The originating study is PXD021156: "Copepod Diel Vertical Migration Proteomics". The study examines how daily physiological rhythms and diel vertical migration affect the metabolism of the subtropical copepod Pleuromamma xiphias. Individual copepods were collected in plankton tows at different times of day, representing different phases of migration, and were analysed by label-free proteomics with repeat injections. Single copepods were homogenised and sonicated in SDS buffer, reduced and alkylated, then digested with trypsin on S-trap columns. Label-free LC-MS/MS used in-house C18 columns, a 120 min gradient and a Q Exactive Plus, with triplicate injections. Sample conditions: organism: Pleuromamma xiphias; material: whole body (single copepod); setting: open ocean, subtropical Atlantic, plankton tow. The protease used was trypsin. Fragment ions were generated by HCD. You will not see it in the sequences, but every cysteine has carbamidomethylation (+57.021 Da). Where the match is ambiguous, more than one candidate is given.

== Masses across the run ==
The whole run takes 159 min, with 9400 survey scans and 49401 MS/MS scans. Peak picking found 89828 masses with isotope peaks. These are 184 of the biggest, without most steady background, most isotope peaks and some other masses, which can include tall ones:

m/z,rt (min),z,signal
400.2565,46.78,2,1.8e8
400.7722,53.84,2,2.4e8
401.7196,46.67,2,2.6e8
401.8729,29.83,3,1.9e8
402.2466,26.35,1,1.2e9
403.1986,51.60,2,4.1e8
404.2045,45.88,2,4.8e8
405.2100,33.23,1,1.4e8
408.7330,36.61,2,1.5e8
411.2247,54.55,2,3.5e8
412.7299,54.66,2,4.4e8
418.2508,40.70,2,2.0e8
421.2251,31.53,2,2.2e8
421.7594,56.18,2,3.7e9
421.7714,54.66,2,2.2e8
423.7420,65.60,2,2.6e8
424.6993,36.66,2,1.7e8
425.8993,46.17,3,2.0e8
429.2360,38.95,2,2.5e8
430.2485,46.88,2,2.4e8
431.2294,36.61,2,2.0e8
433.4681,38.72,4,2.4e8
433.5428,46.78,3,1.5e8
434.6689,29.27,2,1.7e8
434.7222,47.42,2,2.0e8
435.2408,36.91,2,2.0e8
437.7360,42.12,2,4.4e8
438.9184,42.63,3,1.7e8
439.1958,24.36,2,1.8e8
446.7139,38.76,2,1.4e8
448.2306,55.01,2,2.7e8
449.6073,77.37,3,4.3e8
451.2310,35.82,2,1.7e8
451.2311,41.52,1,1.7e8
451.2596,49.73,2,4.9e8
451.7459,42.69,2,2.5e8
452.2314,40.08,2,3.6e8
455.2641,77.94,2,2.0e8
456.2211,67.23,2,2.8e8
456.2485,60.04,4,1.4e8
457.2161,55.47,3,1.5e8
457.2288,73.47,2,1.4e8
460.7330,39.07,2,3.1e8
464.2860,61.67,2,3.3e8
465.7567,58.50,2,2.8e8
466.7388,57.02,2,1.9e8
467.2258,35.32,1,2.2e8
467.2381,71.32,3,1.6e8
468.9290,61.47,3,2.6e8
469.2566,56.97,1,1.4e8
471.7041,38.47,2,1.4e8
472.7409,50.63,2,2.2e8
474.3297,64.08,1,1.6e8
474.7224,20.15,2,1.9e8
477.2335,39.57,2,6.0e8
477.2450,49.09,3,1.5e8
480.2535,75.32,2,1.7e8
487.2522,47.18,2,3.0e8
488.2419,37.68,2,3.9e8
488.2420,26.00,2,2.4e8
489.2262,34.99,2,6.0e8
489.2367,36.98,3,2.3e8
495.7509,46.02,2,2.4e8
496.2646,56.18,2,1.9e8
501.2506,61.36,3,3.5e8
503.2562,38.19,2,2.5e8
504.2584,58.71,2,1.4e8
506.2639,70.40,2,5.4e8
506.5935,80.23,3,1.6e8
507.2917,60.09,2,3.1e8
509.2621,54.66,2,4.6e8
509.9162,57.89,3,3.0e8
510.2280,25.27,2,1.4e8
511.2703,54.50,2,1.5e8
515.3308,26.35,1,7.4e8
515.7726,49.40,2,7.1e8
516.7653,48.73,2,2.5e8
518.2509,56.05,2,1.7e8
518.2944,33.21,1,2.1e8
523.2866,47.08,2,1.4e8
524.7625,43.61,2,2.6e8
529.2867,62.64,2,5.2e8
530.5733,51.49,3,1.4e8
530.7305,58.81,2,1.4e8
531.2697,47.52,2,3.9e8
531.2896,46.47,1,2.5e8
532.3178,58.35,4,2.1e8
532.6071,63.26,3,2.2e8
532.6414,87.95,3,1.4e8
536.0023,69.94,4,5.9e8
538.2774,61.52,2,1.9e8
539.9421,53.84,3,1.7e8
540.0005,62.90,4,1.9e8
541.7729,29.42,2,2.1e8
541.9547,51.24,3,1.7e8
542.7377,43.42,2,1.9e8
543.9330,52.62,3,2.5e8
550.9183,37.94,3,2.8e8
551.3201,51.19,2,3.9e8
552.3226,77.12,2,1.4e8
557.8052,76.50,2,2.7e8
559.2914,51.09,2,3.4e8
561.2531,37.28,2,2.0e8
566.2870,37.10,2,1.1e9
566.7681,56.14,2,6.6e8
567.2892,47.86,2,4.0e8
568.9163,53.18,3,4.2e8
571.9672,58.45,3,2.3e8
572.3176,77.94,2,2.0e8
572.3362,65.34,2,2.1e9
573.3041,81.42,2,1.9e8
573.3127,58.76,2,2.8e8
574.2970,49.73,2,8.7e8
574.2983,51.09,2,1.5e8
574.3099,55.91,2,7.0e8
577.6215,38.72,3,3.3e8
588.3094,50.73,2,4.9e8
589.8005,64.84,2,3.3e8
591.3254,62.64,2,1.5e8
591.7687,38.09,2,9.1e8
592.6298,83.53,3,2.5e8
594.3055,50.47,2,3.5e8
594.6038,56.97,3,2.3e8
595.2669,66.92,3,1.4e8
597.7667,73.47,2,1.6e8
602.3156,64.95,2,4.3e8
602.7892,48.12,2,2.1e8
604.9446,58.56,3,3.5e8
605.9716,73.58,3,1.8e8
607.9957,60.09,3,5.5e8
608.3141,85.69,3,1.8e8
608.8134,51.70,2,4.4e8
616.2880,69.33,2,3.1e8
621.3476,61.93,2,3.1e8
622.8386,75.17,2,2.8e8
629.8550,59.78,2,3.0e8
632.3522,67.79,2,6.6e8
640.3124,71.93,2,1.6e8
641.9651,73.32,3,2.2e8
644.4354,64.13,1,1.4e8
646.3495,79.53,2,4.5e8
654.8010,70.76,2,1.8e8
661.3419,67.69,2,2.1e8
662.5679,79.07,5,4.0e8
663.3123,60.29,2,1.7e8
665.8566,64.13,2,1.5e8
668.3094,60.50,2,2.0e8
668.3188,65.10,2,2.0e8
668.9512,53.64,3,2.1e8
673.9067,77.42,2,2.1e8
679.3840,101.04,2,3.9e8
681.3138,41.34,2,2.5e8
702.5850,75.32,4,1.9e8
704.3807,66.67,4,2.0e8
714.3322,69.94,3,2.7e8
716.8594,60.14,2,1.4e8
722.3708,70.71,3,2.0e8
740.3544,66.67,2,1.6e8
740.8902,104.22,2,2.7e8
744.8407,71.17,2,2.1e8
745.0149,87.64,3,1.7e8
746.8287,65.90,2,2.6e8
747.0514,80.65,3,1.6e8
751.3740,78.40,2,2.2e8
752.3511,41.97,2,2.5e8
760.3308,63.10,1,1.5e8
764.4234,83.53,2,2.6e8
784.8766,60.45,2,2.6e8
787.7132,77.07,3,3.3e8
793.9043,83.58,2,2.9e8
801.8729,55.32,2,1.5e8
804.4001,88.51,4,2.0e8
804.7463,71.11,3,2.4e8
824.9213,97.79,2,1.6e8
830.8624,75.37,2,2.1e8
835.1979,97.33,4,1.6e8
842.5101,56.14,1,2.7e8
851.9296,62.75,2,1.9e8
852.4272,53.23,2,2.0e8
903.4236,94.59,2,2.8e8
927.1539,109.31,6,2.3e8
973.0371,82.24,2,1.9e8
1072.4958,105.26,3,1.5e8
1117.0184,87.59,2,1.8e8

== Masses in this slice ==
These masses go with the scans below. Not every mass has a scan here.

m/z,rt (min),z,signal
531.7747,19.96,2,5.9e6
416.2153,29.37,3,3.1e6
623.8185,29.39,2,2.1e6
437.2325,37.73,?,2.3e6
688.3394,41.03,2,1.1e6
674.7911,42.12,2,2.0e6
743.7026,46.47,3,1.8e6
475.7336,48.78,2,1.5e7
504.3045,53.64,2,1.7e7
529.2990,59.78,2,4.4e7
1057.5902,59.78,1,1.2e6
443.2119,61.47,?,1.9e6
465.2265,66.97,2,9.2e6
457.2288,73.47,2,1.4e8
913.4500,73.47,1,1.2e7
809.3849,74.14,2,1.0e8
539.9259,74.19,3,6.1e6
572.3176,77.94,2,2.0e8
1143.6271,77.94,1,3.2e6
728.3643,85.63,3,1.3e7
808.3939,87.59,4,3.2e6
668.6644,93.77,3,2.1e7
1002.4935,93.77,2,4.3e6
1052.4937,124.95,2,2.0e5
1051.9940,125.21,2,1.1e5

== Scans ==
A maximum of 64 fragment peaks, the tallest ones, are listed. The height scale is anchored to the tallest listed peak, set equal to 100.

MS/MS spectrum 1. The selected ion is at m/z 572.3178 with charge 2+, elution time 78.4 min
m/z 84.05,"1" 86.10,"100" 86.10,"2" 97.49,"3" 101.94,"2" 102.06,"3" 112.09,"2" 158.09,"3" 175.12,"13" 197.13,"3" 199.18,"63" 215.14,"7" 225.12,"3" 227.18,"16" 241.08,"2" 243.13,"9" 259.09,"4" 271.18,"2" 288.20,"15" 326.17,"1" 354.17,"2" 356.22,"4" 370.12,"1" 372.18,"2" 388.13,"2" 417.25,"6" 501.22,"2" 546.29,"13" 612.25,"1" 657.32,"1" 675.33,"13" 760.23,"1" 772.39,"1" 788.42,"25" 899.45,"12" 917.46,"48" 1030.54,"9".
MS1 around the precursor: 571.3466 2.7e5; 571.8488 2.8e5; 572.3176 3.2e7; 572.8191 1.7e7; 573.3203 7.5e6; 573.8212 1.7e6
Marked peaks:
175.12 y1 +R
288.20 y2 +L
417.25 y3 +E
546.29 y4 +E
675.33 y5 +E
788.42 y6 +L
917.46 y7 +E
1030.54 y8 +I
227.18 b2 +II
356.22 b3 +E
158.09 y1-NH3
271.18 y2-NH3
657.32 y5-H2O
899.45 y7-H2O
199.18 a2
215.14 int IE-CO
225.12 int IE-H2O
241.08 int EE-H2O
243.13 int IE
259.09 int EE
354.17 int ELE-H2O
370.12 int EEE-H2O
372.18 int ELE
388.13 int EEE
501.22 int ELEE
84.05 immonium E-H2O
86.10 immonium L/I
102.06 immonium E
112.09 immonium R-NH3
Top hit: IIELEEELR
Confidence: high

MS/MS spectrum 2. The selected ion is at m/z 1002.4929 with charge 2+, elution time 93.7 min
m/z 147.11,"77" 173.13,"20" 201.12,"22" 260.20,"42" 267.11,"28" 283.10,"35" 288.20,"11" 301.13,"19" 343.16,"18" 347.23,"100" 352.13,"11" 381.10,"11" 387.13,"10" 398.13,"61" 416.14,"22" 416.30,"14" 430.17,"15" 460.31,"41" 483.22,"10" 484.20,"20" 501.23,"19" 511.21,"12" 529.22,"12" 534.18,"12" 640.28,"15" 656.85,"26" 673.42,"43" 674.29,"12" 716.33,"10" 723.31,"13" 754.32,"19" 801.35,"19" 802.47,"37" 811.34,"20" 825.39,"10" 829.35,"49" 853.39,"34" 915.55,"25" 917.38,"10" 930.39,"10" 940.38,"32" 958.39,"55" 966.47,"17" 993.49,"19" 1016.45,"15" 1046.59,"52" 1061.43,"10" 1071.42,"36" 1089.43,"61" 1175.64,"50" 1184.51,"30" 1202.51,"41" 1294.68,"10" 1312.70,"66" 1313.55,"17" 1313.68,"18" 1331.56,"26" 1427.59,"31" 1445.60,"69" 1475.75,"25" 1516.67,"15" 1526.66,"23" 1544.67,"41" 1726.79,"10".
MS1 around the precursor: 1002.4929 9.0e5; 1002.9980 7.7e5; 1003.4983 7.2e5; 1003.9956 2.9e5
Marked peaks:
147.11 y1 +K
260.20 y2 +L
347.23 y3 +S
460.31 y4 +I
673.42 y7 +GGV
802.47 y8 +E
915.55 y9 +I
1046.59 y10 +M
1175.64 y11 +E
1312.70 y12 +H
656.85 y12²⁺
1475.75 y13 +Y
416.14 b4
529.22 b5 +L
829.35 b7 +YH
958.39 b8 +E
1089.43 b9 +M
1202.51 b10 +I
1331.56 b11 +E
1445.60 b13 +GG
723.31 b13²⁺
1544.67 b14 +V
1294.68 y12-H2O
283.10 b3-H2O
398.13 b4-H2O
511.21 b5-H2O
811.34 b7-H2O
940.38 b8-H2O
1071.42 b9-H2O
1184.51 b10-H2O
1313.55 b11-H2O
1427.59 b13-H2O
1526.66 b14-H2O
1726.79 b16-H2O
501.23 a5
801.35 a7
930.39 a8
1061.43 a9
1516.67 a14
993.49 parent-H2O²⁺
173.13 int IS-CO
201.12 int IS
267.11 int HE
301.13 int YH
343.16 int NDL
430.17 int YHE
Top hit: EGNDLYHEMIEGGVISLK
Confidence: high

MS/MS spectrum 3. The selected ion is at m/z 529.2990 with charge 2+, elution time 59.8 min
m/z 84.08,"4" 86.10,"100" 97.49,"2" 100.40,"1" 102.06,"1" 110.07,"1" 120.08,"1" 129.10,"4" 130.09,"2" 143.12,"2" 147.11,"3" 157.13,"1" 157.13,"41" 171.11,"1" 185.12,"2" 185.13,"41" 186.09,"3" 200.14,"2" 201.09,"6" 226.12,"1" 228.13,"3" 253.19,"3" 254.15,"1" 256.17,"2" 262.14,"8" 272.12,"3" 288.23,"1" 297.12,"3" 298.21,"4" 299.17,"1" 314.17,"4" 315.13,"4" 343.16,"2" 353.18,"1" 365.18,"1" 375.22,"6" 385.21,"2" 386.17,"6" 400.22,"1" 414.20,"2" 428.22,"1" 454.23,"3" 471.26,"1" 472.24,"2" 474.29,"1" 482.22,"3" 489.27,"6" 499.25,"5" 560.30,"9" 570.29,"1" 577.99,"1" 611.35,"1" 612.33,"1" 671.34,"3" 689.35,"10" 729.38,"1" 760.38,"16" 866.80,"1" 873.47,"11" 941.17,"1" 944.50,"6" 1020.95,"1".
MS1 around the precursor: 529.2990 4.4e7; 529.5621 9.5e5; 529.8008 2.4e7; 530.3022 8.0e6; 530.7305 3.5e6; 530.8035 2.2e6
Marked peaks:
147.11 y1 +K
262.14 y2 +D
375.22 y3 +I
489.27 y4 +N
560.30 y5 +A
689.35 y6 +E
760.38 y7 +A
873.47 y8 +I
944.50 y9 +A
185.13 b2 +IA
298.21 b3 +I
129.10 y1-H2O
130.09 y1-NH3
471.26 y4-H2O
472.24 y4-NH3
671.34 y6-H2O
157.13 a2
186.09 int AN
200.14 int NI-CO
201.09 int AE
228.13 int NI
256.17 int AIA
272.12 int AEA
297.12 int EAN-H2O
299.17 int ANI
314.17 int IAE
315.13 int EAN
343.16 int NID
385.21 int AIAE
386.17 int AEAN
414.20 int ANID
428.22 int EANI
84.08 immonium K-NH3
86.10 immonium L/I
102.06 immonium E
Top hit: IAIAEANIDK
Confidence: high

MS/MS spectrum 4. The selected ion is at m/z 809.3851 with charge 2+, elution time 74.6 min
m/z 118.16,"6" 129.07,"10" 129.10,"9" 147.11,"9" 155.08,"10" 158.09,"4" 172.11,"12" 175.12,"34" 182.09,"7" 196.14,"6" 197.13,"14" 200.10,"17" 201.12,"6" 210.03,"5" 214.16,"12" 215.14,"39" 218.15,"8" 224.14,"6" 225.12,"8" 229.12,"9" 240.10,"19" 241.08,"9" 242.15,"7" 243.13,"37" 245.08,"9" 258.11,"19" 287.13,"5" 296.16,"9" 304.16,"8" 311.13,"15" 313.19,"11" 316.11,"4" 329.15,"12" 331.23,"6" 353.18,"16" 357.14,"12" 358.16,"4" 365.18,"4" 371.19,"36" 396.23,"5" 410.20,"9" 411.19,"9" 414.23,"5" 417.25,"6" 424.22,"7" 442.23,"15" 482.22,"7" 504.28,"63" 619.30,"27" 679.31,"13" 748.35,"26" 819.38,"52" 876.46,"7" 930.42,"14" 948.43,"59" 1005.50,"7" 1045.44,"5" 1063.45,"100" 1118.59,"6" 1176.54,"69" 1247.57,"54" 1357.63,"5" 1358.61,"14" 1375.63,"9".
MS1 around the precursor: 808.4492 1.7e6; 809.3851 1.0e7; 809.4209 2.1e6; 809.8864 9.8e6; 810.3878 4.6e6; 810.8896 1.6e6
Marked peaks:
175.12 y1 +R
304.16 y2 +E
417.25 y3 +L
504.28 y4 +S
619.30 y5 +D
748.35 y6 +E
819.38 y7 +A
948.43 y8 +E
1063.45 y9 +D
1176.54 y10 +L
1247.57 y11 +A
1375.63 y12 +Q
243.13 b2 +LE
371.19 b3 +Q
442.23 b4 +A
158.09 y1-NH3
287.13 y2-NH3
930.42 y8-H2O
1045.44 y9-H2O
1357.63 y12-H2O
1358.61 y12-NH3
679.31 y12-H2O²⁺
225.12 b2-H2O
353.18 b3-H2O
424.22 b4-H2O
215.14 a2
414.23 a4
172.11 int QA-CO
200.10 int QA
201.12 int SL
229.12 int LD
240.10 int EQ-H2O
245.08 int DE
258.11 int EQ
311.13 int EQA-H2O
313.19 int QAL
316.11 int DEA
329.15 int EQA
358.16 int LDE
Top hit: LEQALDEAEDSLER
Confidence: high

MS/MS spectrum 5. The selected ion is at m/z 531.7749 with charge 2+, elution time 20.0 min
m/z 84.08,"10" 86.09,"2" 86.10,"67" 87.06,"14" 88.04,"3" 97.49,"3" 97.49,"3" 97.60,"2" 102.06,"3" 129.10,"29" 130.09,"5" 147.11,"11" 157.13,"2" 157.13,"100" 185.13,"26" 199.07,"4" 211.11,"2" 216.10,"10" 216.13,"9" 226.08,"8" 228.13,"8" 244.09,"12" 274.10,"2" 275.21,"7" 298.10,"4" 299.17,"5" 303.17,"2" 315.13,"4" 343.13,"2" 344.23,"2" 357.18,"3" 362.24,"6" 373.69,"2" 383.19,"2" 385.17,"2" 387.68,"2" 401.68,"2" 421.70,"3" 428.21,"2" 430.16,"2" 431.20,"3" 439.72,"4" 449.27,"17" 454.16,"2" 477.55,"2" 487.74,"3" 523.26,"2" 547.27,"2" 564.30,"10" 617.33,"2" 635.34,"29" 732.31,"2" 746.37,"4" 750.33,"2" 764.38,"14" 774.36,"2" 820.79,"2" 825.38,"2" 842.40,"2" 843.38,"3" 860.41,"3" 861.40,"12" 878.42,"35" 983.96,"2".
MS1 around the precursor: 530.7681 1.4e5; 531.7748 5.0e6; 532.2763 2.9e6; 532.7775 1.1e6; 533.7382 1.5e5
Marked peaks:
147.11 y1 +K
275.21 y2 +K
362.24 y3 +S
449.27 y4 +S
564.30 y5 +D
635.34 y6 +A
764.38 y7 +E
878.42 y8 +N
439.72 y8²⁺
185.13 b2 +AL
299.17 b3 +N
428.21 b4 +E
129.10 y1-H2O
130.09 y1-NH3
344.23 y3-H2O
547.27 y5-NH3
617.33 y6-H2O
746.37 y7-H2O
373.69 y7-H2O²⁺
860.41 y8-H2O
861.40 y8-NH3
431.20 y8-NH3²⁺
487.74 y9-NH3²⁺
157.13 a2
523.26 parent-NH3²⁺
216.10 int NE-CO
216.13 int SK
226.08 int NE-H2O
228.13 int LN
244.09 int NE
274.10 int ADS
303.17 int SSK
315.13 int NEA
357.18 int LNE
430.16 int NEAD
84.08 immonium K-NH3
86.10 immonium L/I
87.06 immonium N
88.04 immonium D
102.06 immonium E
Top hit: ALNEADSSKK
Confidence: high

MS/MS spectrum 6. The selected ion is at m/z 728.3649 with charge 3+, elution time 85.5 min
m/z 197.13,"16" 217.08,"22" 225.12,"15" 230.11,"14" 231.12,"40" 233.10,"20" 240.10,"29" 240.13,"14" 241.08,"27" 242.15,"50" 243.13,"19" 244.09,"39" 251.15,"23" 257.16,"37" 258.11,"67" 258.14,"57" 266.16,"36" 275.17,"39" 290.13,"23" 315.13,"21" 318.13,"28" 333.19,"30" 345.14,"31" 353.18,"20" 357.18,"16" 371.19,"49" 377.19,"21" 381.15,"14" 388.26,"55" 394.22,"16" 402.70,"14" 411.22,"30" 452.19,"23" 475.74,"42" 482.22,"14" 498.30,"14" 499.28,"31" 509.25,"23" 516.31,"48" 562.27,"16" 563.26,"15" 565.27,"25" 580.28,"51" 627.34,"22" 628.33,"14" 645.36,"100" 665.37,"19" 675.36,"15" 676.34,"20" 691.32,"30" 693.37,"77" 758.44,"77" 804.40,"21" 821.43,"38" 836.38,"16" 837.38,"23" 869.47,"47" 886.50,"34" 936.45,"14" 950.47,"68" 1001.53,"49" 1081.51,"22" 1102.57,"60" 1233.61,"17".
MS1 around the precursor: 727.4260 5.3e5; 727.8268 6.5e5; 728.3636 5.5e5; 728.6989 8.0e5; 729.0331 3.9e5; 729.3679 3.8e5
Marked peaks: nothing assigned
Top hit: unidentified

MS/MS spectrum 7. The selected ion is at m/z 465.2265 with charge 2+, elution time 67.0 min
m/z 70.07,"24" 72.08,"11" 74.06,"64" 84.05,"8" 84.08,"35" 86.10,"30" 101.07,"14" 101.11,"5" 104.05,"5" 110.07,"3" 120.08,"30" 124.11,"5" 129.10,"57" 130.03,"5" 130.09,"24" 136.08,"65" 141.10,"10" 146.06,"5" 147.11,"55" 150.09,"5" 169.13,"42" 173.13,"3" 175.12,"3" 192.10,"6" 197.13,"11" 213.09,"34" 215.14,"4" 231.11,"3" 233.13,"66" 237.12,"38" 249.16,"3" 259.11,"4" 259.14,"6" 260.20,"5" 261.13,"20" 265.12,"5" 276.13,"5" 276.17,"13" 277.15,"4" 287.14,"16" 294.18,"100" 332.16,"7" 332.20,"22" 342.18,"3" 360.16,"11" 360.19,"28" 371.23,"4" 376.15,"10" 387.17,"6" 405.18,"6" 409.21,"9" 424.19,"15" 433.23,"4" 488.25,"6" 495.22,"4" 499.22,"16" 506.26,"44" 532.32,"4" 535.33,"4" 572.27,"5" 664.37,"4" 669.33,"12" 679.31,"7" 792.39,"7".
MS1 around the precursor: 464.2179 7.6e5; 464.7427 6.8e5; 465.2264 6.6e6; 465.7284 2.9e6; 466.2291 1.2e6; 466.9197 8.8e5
Marked peaks:
147.11 y1 +K
294.18 y2 +F
409.21 y3 +D
506.26 y4 +P
669.33 y5 +Y
261.13 b2 +M[Oxidation]L
424.19 b3 +Y
129.10 y1-H2O
130.09 y1-NH3
276.17 y2-H2O
277.15 y2-NH3
488.25 y4-H2O
197.13 b2-CH4SO
360.19 b3-CH4SO
572.27 b5-CH4SO
233.13 a2
433.23 parent-CH4SO²⁺
213.09 int PD
360.16 int PDF
376.15 int YPD
70.07 immonium P
84.08 immonium K-NH3
86.10 immonium L/I
101.11 immonium K
104.05 immonium M
120.08 immonium F
136.08 immonium Y
Top hit: M[Oxidation]LYPDFK
Confidence: high

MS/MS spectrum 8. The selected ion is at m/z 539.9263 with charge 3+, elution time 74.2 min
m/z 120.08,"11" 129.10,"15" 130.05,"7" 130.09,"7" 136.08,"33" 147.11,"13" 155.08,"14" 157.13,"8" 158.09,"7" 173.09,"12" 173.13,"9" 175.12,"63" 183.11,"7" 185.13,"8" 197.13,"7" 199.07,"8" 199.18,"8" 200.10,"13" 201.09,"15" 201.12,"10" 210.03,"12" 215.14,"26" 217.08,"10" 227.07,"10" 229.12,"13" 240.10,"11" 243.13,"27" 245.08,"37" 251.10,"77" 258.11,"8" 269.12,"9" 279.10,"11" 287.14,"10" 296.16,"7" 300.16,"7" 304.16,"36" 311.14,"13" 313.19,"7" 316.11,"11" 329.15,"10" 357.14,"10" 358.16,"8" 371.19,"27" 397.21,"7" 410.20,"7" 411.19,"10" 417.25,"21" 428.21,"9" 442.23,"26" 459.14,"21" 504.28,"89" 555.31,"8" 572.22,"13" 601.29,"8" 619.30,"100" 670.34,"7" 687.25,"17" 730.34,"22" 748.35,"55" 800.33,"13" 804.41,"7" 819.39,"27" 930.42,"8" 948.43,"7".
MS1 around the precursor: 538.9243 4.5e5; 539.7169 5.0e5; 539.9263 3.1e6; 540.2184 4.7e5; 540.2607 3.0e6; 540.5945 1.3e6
The same neutral mass as scan 4, in a different charge state and at about the same time. Recurring here: scan 4's y1, y2, y3, y4, y5, y6, y7 and y8.
Marked peaks:
175.12 y1 +R
304.16 y2 +E
417.25 y3 +L
504.28 y4 +S
619.30 y5 +D
748.35 y6 +E
819.39 y7 +A
948.43 y8 +E
243.13 b2 +LE
371.19 b3 +Q
442.23 b4 +A
555.31 b5 +L
670.34 b6 +D
158.09 y1-NH3
287.14 y2-NH3
601.29 y5-H2O
730.34 y6-H2O
930.42 y8-H2O
215.14 a2
157.13 int AL-CO
173.09 int EA-CO
173.13 int SL-CO
183.11 int SL-H2O
185.13 int AL
200.10 int QA
201.09 int EA
201.12 int SL
217.08 int DE-CO
227.07 int DE-H2O
229.12 int LD
240.10 int EQ-H2O
245.08 int DE
258.11 int EQ
300.16 int ALD
311.14 int EQA-H2O
313.19 int QAL
316.11 int DEA
329.15 int EQA
358.16 int LDE
428.21 int QALD
Top hit: LEQALDEAEDSLER
Confidence: high

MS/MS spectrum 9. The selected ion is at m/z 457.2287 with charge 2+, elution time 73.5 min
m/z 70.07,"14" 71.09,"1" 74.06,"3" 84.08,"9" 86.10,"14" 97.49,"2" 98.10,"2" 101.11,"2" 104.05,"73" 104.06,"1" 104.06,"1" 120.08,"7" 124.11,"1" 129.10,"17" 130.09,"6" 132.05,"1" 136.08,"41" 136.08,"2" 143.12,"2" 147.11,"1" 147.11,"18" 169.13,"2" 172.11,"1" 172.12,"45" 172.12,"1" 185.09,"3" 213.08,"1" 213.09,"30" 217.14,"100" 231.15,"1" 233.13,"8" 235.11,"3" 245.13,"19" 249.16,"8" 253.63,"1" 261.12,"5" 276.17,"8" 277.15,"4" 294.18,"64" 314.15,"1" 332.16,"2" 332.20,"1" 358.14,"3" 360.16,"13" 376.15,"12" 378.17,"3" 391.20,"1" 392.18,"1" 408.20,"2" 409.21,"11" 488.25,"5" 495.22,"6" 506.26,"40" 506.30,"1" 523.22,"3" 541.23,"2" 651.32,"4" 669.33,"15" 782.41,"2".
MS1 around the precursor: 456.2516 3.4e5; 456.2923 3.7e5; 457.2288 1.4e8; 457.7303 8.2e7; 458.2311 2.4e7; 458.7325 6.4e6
Compared with scan 7, the neutral mass is about 16.00 Da lighter. The peaks in common include scan 7's y1, y2, y3, y4 and y5. Moved by the same mass: that scan's b2 to 245.13, b3 to 408.20.
Marked peaks:
147.11 y1 +K
294.18 y2 +F
409.21 y3 +D
506.26 y4 +P
253.63 y4²⁺
669.33 y5 +Y
782.41 y6 +L
245.13 b2 +ML
408.20 b3 +Y
129.10 y1-H2O
130.09 y1-NH3
276.17 y2-H2O
277.15 y2-NH3
391.20 y3-H2O
392.18 y3-NH3
488.25 y4-H2O
651.32 y5-H2O
217.14 a2
185.09 int PD-CO
213.09 int PD
233.13 int YP-CO
261.12 int YP
360.16 int PDF
376.15 int YPD
523.22 int YPDF
70.07 immonium P
84.08 immonium K-NH3
86.10 immonium L/I
101.11 immonium K
104.05 immonium M
120.08 immonium F
136.08 immonium Y
Top hit: MLYPDFK
Confidence: high

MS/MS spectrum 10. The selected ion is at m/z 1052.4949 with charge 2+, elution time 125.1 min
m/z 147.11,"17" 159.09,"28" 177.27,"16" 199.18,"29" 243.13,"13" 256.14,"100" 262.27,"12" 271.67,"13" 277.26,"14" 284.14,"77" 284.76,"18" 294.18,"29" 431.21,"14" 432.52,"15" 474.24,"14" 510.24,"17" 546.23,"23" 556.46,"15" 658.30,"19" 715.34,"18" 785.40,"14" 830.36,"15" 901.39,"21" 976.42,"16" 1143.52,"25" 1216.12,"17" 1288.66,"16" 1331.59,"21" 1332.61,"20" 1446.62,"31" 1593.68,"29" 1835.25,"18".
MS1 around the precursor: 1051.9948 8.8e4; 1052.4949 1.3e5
Marked peaks:
147.11 y1 +K
294.18 y2 +F
715.34 y5 +EEY
830.36 y6 +D
901.39 y7 +A
1143.52 y9 +LE
1331.59 y11 +GM
1446.62 y12 +D
1593.68 y13 +F
199.18 a2
546.23 int PWFD
159.09 immonium W
Top hit: LLPWFDGMLEADEEYFK at M+1
Confidence: high

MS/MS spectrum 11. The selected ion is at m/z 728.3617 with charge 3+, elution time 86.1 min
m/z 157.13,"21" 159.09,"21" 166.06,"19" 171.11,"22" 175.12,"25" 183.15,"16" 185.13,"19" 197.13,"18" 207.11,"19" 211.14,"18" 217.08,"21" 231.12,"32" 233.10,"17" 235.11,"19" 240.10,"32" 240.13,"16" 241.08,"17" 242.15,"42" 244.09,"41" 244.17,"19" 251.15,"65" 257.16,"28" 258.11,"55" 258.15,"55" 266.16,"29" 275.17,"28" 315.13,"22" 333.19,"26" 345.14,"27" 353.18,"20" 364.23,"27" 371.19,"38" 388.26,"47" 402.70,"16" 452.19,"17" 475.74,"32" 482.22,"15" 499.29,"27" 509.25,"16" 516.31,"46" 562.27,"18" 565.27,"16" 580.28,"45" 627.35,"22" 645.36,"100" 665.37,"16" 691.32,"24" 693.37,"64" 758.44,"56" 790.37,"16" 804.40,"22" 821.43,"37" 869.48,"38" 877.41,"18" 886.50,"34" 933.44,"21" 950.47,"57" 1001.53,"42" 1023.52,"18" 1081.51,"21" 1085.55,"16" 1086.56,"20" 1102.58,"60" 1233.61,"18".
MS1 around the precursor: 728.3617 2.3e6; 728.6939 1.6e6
Marked peaks: nothing assigned
Top hit: no confident match

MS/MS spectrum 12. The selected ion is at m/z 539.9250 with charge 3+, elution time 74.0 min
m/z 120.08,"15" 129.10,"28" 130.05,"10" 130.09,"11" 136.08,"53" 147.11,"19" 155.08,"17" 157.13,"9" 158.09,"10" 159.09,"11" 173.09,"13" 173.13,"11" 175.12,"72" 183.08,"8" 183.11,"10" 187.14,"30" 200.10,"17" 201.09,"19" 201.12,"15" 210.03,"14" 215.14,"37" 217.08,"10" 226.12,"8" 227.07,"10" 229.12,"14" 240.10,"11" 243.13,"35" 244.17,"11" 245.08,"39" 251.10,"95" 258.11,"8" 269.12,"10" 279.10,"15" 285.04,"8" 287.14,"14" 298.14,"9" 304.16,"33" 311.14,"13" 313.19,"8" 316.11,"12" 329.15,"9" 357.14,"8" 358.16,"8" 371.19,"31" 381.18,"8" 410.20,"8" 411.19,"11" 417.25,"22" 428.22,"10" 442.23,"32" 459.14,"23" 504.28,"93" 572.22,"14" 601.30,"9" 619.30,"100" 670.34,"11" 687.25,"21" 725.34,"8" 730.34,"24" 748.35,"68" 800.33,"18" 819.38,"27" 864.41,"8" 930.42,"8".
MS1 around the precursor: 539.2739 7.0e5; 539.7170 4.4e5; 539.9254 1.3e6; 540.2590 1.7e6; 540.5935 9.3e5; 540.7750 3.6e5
Same neutral mass as scan 4, in a different charge state. Recurring here: scan 4's b4, y1, y2, y3, y4, y5, y6 and y7.
Marked peaks:
175.12 y1 +R
304.16 y2 +E
417.25 y3 +L
504.28 y4 +S
619.30 y5 +D
748.35 y6 +E
819.38 y7 +A
243.13 b2 +LE
371.19 b3 +Q
442.23 b4 +A
670.34 b6 +LD
158.09 y1-NH3
287.14 y2-NH3
601.30 y5-H2O
730.34 y6-H2O
930.42 y8-H2O
215.14 a2
173.09 int EA-CO
173.13 int SL-CO
183.08 int EA-H2O
183.11 int SL-H2O
200.10 int QA
201.09 int EA
201.12 int SL
217.08 int DE-CO
227.07 int DE-H2O
229.12 int LD
240.10 int EQ-H2O
245.08 int DE
258.11 int EQ
311.14 int EQA-H2O
313.19 int QAL
316.11 int DEA
329.15 int EQA
358.16 int LDE
428.22 int QALD
Top hit: LEQALDEAEDSLER
Confidence: high

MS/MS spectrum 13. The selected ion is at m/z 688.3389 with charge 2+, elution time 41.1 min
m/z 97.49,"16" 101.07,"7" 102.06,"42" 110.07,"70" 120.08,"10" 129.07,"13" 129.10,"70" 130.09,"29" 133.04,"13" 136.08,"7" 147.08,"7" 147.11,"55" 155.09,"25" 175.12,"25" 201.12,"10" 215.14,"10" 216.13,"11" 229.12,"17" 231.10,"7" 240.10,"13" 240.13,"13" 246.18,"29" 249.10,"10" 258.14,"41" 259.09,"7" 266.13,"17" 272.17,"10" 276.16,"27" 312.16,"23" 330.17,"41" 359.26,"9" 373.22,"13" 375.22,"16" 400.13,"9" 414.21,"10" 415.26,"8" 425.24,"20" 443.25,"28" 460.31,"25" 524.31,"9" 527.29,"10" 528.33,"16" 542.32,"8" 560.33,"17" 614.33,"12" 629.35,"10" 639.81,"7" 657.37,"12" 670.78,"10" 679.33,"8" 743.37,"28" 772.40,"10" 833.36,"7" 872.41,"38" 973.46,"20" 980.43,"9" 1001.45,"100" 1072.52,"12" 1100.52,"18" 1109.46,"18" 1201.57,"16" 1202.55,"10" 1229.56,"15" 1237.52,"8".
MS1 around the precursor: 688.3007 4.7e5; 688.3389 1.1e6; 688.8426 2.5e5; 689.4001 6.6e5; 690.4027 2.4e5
Marked peaks: nothing assigned
Top hit: no reliable match

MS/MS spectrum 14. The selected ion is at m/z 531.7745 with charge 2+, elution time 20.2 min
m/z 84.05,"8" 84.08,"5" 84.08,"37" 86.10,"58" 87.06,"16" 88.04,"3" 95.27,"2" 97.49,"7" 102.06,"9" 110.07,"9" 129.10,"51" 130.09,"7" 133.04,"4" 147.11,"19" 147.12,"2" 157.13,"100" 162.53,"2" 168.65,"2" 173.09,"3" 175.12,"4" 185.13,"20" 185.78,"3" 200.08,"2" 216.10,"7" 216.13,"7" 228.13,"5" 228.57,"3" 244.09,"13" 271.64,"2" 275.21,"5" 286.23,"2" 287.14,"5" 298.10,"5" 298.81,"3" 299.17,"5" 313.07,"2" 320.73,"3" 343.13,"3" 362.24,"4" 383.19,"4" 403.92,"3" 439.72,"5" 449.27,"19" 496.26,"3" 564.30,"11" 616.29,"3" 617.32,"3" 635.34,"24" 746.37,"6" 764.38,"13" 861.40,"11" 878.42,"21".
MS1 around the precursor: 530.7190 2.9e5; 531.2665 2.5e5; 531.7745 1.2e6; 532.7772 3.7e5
The same precursor as scan 5 and at about the same time. The peaks in common include scan 5's y2, y3, y4, y5, y6, y7, y8 and y8²⁺.
Marked peaks:
147.11 y1 +K
275.21 y2 +K
362.24 y3 +S
449.27 y4 +S
564.30 y5 +D
635.34 y6 +A
764.38 y7 +E
878.42 y8 +N
439.72 y8²⁺
496.26 y9²⁺ +L
185.13 b2 +AL
299.17 b3 +N
129.10 y1-H2O
130.09 y1-NH3
617.32 y6-H2O
746.37 y7-H2O
861.40 y8-NH3
157.13 a2
216.10 int NE-CO
216.13 int SK
228.13 int LN
244.09 int NE
84.05 immonium E-H2O
84.08 immonium K-NH3
86.10 immonium L/I
87.06 immonium N
88.04 immonium D
102.06 immonium E
Top hit: ALNEADSSKK
Confidence: high

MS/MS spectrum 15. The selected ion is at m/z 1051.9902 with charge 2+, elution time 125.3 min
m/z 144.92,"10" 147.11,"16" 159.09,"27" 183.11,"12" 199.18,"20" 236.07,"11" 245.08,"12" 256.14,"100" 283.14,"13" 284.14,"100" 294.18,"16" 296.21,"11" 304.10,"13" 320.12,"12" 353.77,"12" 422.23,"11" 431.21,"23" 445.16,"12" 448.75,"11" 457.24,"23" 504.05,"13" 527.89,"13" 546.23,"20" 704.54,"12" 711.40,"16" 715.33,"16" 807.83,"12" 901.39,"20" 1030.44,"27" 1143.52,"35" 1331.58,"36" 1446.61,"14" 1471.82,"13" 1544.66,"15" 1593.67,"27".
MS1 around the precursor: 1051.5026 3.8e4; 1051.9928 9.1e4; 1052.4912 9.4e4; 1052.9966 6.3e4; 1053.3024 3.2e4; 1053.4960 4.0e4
Marked peaks:
147.11 y1 +K
294.18 y2 +F
457.24 y3 +Y
715.33 y5 +EE
901.39 y7 +AD
1030.44 y8 +E
1143.52 y9 +L
1331.58 y11 +GM
1446.61 y12 +D
1593.67 y13 +F
199.18 a2
304.10 int DGM
320.12 int FDG
431.21 int PWF
445.16 int EADE
546.23 int PWFD
159.09 immonium W
Top hit: LLPWFDGMLEADEEYFK
Confidence: high

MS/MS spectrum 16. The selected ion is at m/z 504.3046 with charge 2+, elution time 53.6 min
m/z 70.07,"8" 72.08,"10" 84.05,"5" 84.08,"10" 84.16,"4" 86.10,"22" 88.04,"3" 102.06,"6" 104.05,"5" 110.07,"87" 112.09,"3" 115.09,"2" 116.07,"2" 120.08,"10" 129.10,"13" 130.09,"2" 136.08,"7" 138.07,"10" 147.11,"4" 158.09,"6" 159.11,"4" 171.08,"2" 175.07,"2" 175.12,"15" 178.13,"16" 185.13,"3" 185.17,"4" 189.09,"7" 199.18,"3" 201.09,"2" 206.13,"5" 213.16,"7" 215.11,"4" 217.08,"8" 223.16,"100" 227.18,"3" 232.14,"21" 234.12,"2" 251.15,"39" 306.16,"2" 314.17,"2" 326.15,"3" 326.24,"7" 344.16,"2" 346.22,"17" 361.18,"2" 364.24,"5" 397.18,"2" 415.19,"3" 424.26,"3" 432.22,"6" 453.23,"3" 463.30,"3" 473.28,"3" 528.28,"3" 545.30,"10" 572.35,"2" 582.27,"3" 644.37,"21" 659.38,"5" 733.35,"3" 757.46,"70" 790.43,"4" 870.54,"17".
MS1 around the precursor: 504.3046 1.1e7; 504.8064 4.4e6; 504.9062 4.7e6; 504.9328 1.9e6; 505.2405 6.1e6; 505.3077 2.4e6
Marked peaks:
175.12 y1 +R
232.14 y2 +G
361.18 y3 +E
432.22 y4 +A
545.30 y5 +L
644.37 y6 +V
757.46 y7 +I
870.54 y8 +I
251.15 b2 +HI
364.24 b3 +I
463.30 b4 +V
158.09 y1-NH3
215.11 y2-NH3
344.16 y3-NH3
415.19 y4-NH3
528.28 y5-NH3
346.22 b3-H2O
223.16 a2
185.13 int LA
185.17 int IV-CO
199.18 int II-CO
201.09 int AE
213.16 int IV
227.18 int II
314.17 int LAE
326.24 int IIV
72.08 immonium V
84.05 immonium E-H2O
86.10 immonium L/I
102.06 immonium E
110.07 immonium H
112.09 immonium R-NH3
Top hit: HIIVLAEGR
Confidence: high

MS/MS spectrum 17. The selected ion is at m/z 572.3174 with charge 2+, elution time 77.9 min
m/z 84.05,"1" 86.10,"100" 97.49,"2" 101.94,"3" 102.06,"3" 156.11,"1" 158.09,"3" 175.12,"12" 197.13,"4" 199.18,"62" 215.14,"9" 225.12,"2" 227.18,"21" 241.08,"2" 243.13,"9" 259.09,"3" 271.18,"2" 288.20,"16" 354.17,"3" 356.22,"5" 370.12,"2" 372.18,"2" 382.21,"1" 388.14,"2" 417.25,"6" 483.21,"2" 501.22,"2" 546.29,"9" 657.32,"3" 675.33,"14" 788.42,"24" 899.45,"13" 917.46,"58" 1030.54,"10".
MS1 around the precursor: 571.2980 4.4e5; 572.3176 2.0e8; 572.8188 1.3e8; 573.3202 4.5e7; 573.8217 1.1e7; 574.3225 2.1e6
The same precursor as scan 1 and at about the same time. Recurring here: scan 1's y1, y2, y3, y4, y5, y6, y7 and y8.
Marked peaks:
175.12 y1 +R
288.20 y2 +L
417.25 y3 +E
546.29 y4 +E
675.33 y5 +E
788.42 y6 +L
917.46 y7 +E
1030.54 y8 +I
227.18 b2 +II
356.22 b3 +E
158.09 y1-NH3
271.18 y2-NH3
657.32 y5-H2O
899.45 y7-H2O
199.18 a2
215.14 int IE-CO
225.12 int IE-H2O
241.08 int EE-H2O
243.13 int IE
259.09 int EE
354.17 int ELE-H2O
370.12 int EEE-H2O
372.18 int ELE
388.14 int EEE
501.22 int ELEE
84.05 immonium E-H2O
86.10 immonium L/I
102.06 immonium E
Top hit: IIELEEELR
Confidence: high

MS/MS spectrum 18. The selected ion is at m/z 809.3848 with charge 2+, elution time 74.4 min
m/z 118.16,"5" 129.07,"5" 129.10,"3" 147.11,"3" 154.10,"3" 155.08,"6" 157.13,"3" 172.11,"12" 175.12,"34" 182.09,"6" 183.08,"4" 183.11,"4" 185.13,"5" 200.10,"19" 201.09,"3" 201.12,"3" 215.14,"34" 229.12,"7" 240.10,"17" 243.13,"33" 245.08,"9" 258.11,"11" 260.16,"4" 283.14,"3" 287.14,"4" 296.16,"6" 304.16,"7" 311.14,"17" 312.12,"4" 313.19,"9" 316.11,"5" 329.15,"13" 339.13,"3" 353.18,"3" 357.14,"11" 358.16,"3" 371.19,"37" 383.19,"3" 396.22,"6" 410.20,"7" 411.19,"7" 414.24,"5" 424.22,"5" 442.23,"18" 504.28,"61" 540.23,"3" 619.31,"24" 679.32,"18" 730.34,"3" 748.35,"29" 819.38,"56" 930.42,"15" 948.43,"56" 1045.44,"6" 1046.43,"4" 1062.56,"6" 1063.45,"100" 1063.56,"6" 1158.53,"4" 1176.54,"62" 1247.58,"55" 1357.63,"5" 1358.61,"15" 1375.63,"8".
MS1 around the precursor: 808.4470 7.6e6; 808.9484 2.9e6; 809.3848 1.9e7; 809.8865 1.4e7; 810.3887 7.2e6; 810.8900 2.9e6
The same precursor as scan 4 and at about the same time. Shared peaks include scan 4's y5, y6, y7, y8, y9, y10, y11 and y12.
Marked peaks:
175.12 y1 +R
304.16 y2 +E
504.28 y4 +SL
619.31 y5 +D
748.35 y6 +E
819.38 y7 +A
948.43 y8 +E
1063.45 y9 +D
1176.54 y10 +L
1247.58 y11 +A
1375.63 y12 +Q
243.13 b2 +LE
371.19 b3 +Q
442.23 b4 +A
287.14 y2-NH3
730.34 y6-H2O
930.42 y8-H2O
1045.44 y9-H2O
1046.43 y9-NH3
1158.53 y10-H2O
1357.63 y12-H2O
1358.61 y12-NH3
679.32 y12-H2O²⁺
353.18 b3-H2O
424.22 b4-H2O
215.14 a2
414.24 a4
157.13 int AL-CO
172.11 int QA-CO
183.08 int EA-H2O
183.11 int SL-H2O
185.13 int AL
200.10 int QA
201.09 int EA
201.12 int SL
229.12 int LD
240.10 int EQ-H2O
245.08 int DE
258.11 int EQ
311.14 int EQA-H2O
313.19 int QAL
316.11 int DEA
329.15 int EQA
358.16 int LDE
Top hit: LEQALDEAEDSLER
Confidence: high

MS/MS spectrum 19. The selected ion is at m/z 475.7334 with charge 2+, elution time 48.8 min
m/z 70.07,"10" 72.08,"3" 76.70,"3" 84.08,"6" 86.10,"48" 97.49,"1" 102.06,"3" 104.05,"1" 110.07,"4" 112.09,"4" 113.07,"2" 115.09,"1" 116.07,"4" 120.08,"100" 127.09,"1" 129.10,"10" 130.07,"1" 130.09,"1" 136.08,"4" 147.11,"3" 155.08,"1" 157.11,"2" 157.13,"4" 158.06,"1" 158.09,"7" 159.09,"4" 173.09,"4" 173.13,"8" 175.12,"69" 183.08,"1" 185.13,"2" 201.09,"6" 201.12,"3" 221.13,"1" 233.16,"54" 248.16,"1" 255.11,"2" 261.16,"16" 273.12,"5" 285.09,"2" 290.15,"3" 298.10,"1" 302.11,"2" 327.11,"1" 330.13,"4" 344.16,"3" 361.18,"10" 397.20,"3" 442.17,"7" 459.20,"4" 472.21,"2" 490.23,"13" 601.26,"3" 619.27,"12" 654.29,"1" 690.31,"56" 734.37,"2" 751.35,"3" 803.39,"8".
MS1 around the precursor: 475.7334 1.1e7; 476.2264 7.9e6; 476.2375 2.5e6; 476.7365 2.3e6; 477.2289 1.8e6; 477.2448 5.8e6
Marked peaks:
175.12 y1 +R
290.15 y2 +D
361.18 y3 +A
490.23 y4 +E
619.27 y5 +E
690.31 y6 +A
803.39 y7 +L
261.16 b2 +FL
157.11 y1-H2O
158.09 y1-NH3
273.12 y2-NH3
344.16 y3-NH3
472.21 y4-H2O
601.26 y5-H2O
233.16 a2
157.13 int LA-CO
173.09 int AE-CO
183.08 int AE-H2O
185.13 int LA
201.09 int AE
330.13 int AEE
86.10 immonium L/I
102.06 immonium E
112.09 immonium R-NH3
120.08 immonium F
Top hit: FLAEEADR
Confidence: high

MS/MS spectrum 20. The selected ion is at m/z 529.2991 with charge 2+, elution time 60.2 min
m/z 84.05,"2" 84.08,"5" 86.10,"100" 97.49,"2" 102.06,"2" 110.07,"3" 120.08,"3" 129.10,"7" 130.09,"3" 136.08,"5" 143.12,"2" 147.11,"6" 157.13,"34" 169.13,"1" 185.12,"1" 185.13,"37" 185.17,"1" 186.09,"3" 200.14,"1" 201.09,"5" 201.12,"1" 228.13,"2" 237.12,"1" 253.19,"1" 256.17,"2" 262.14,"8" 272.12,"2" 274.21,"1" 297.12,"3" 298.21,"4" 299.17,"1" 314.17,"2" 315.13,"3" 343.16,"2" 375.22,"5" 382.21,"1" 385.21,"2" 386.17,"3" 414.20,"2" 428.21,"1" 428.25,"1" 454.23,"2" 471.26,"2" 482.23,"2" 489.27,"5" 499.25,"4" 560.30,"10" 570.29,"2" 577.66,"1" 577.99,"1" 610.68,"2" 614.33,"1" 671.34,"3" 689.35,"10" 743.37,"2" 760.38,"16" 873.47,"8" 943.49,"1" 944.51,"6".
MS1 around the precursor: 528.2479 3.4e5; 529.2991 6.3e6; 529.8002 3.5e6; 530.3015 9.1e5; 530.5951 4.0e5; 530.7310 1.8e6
Same precursor as scan 3 and at about the same time. Recurring here: that scan's y2, y3, y4, y5, y6, y7, y8 and y9.
Marked peaks:
147.11 y1 +K
262.14 y2 +D
375.22 y3 +I
489.27 y4 +N
560.30 y5 +A
689.35 y6 +E
760.38 y7 +A
873.47 y8 +I
944.51 y9 +A
185.13 b2 +IA
298.21 b3 +I
129.10 y1-H2O
130.09 y1-NH3
471.26 y4-H2O
671.34 y6-H2O
157.13 a2
186.09 int AN
200.14 int NI-CO
201.09 int AE
228.13 int NI
256.17 int AIA
272.12 int AEA
297.12 int EAN-H2O
299.17 int ANI
314.17 int IAE
315.13 int EAN
343.16 int NID
385.21 int AIAE
386.17 int AEAN
414.20 int ANID
428.21 int EANI
84.05 immonium E-H2O
84.08 immonium K-NH3
86.10 immonium L/I
102.06 immonium E
Top hit: IAIAEANIDK
Confidence: high

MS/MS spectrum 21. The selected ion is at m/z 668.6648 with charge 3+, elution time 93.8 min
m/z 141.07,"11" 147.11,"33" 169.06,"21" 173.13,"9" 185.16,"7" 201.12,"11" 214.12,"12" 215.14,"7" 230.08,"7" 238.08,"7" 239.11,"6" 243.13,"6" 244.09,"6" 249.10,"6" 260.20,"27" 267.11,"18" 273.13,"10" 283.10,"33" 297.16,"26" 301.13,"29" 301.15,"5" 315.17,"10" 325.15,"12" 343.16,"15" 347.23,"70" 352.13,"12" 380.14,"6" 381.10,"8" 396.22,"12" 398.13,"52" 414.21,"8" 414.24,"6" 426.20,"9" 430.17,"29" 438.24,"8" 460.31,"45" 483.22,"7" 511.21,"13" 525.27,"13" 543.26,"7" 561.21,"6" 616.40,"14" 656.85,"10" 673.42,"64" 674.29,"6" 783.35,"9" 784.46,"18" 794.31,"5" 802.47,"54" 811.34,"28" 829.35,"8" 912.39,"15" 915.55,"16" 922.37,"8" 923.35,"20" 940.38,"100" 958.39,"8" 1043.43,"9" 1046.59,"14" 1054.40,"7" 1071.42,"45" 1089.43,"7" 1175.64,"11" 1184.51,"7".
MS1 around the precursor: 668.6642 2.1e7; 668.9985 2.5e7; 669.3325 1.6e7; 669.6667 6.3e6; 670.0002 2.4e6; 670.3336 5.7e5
Same neutral mass as scan 2, in a different charge state and at about the same time. The peaks in common include that scan's y3, y4, y7, y8, y9, y10, y11 and y12²⁺.
Marked peaks:
147.11 y1 +K
260.20 y2 +L
347.23 y3 +S
460.31 y4 +I
616.40 y6 +GV
673.42 y7 +G
802.47 y8 +E
915.55 y9 +I
1046.59 y10 +M
1175.64 y11 +E
656.85 y12²⁺ +H
829.35 b7
958.39 b8 +E
1089.43 b9 +M
784.46 y8-H2O
169.06 b2-H2O
283.10 b3-H2O
398.13 b4-H2O
511.21 b5-H2O
811.34 b7-H2O
940.38 b8-H2O
1071.42 b9-H2O
1184.51 b10-H2O
173.13 int IS-CO
201.12 int IS
214.12 int GGV
215.14 int IE-CO
230.08 int ND
239.11 int HE-CO
243.13 int IE
244.09 int EGG
249.10 int HE-H2O
267.11 int HE
273.13 int YH-CO
301.13 int YH
343.16 int NDL
414.21 int LYH
430.17 int YHE
543.26 int LYHE
561.21 int YHEM
Top hit: EGNDLYHEMIEGGVISLK
Confidence: high

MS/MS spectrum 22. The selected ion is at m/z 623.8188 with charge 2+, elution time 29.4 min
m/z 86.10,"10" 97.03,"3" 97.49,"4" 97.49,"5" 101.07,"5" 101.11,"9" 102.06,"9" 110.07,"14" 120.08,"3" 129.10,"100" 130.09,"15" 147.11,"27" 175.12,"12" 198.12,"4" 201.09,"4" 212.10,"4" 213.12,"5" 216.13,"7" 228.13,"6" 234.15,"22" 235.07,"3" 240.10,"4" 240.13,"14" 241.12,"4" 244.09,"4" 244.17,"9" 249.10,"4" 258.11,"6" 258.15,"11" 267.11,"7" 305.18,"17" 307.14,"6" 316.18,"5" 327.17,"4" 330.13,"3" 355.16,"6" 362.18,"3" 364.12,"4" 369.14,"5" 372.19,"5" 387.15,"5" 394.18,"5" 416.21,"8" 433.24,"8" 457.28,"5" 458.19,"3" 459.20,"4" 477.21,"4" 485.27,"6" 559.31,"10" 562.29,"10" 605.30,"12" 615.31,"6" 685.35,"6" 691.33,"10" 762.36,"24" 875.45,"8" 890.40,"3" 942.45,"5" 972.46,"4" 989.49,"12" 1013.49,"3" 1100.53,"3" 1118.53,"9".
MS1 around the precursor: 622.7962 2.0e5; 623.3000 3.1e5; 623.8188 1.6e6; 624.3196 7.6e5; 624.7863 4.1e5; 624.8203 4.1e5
Marked peaks:
147.11 y1 +K
989.49 y10
1118.53 y11 +E
258.15 b2 +KE
416.21 b4 +SA
972.46 b9
1100.53 b11 +GA
129.10 y1-H2O
130.09 y1-NH3
685.35 y7-H2O
240.13 b2-H2O
241.12 b2-NH3
327.17 b3-H2O
101.11 a1
615.31 parent-NH3²⁺
228.13 int VAG
369.14 int QEE-H2O
387.15 int QEE
458.19 int AQEE
101.07 immonium Q
102.06 immonium E
Top hit: KESAQEEVAGAK
Confidence: fairly high

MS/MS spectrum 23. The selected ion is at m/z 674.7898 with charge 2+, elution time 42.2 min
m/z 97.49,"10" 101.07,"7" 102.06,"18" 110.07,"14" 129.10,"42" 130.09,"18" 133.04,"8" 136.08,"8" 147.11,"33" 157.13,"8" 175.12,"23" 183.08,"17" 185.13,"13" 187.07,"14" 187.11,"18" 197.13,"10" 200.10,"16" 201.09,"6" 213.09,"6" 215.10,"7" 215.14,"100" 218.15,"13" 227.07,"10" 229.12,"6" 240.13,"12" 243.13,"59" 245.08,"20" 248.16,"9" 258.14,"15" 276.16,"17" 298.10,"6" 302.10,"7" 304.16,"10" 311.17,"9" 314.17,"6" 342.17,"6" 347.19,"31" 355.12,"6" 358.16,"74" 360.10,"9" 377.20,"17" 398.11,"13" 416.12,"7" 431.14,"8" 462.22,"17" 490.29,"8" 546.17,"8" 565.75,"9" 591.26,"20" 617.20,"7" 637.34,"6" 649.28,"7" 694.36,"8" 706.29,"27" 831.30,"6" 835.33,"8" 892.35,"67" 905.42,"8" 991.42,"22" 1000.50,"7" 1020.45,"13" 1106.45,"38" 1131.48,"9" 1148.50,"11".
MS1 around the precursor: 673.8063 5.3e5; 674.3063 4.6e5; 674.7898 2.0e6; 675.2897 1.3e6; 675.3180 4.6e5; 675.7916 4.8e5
Marked peaks: nothing assigned
Top hit: no confident match

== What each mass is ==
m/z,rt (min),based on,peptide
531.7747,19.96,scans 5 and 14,ALNEADSSKK
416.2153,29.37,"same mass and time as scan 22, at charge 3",KESAQEEVAGAK
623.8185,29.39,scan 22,KESAQEEVAGAK
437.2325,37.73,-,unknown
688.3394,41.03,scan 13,unknown
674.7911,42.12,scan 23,unknown
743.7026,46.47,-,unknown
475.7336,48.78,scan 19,FLAEEADR
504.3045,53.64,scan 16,HIIVLAEGR
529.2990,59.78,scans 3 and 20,IAIAEANIDK
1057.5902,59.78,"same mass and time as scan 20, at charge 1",IAIAEANIDK
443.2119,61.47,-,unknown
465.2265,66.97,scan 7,M[Oxidation]LYPDFK
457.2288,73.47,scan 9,MLYPDFK
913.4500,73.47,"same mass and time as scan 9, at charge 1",MLYPDFK
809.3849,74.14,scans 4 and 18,LEQALDEAEDSLER
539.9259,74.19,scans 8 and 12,LEQALDEAEDSLER
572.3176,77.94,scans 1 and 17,IIELEEELR
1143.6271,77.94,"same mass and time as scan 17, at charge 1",IIELEEELR
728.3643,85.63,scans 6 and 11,unknown
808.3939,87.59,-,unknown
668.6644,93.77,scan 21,EGNDLYHEMIEGGVISLK
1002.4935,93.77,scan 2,EGNDLYHEMIEGGVISLK
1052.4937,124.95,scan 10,LLPWFDGMLEADEEYFK at M+1
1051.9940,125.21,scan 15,LLPWFDGMLEADEEYFK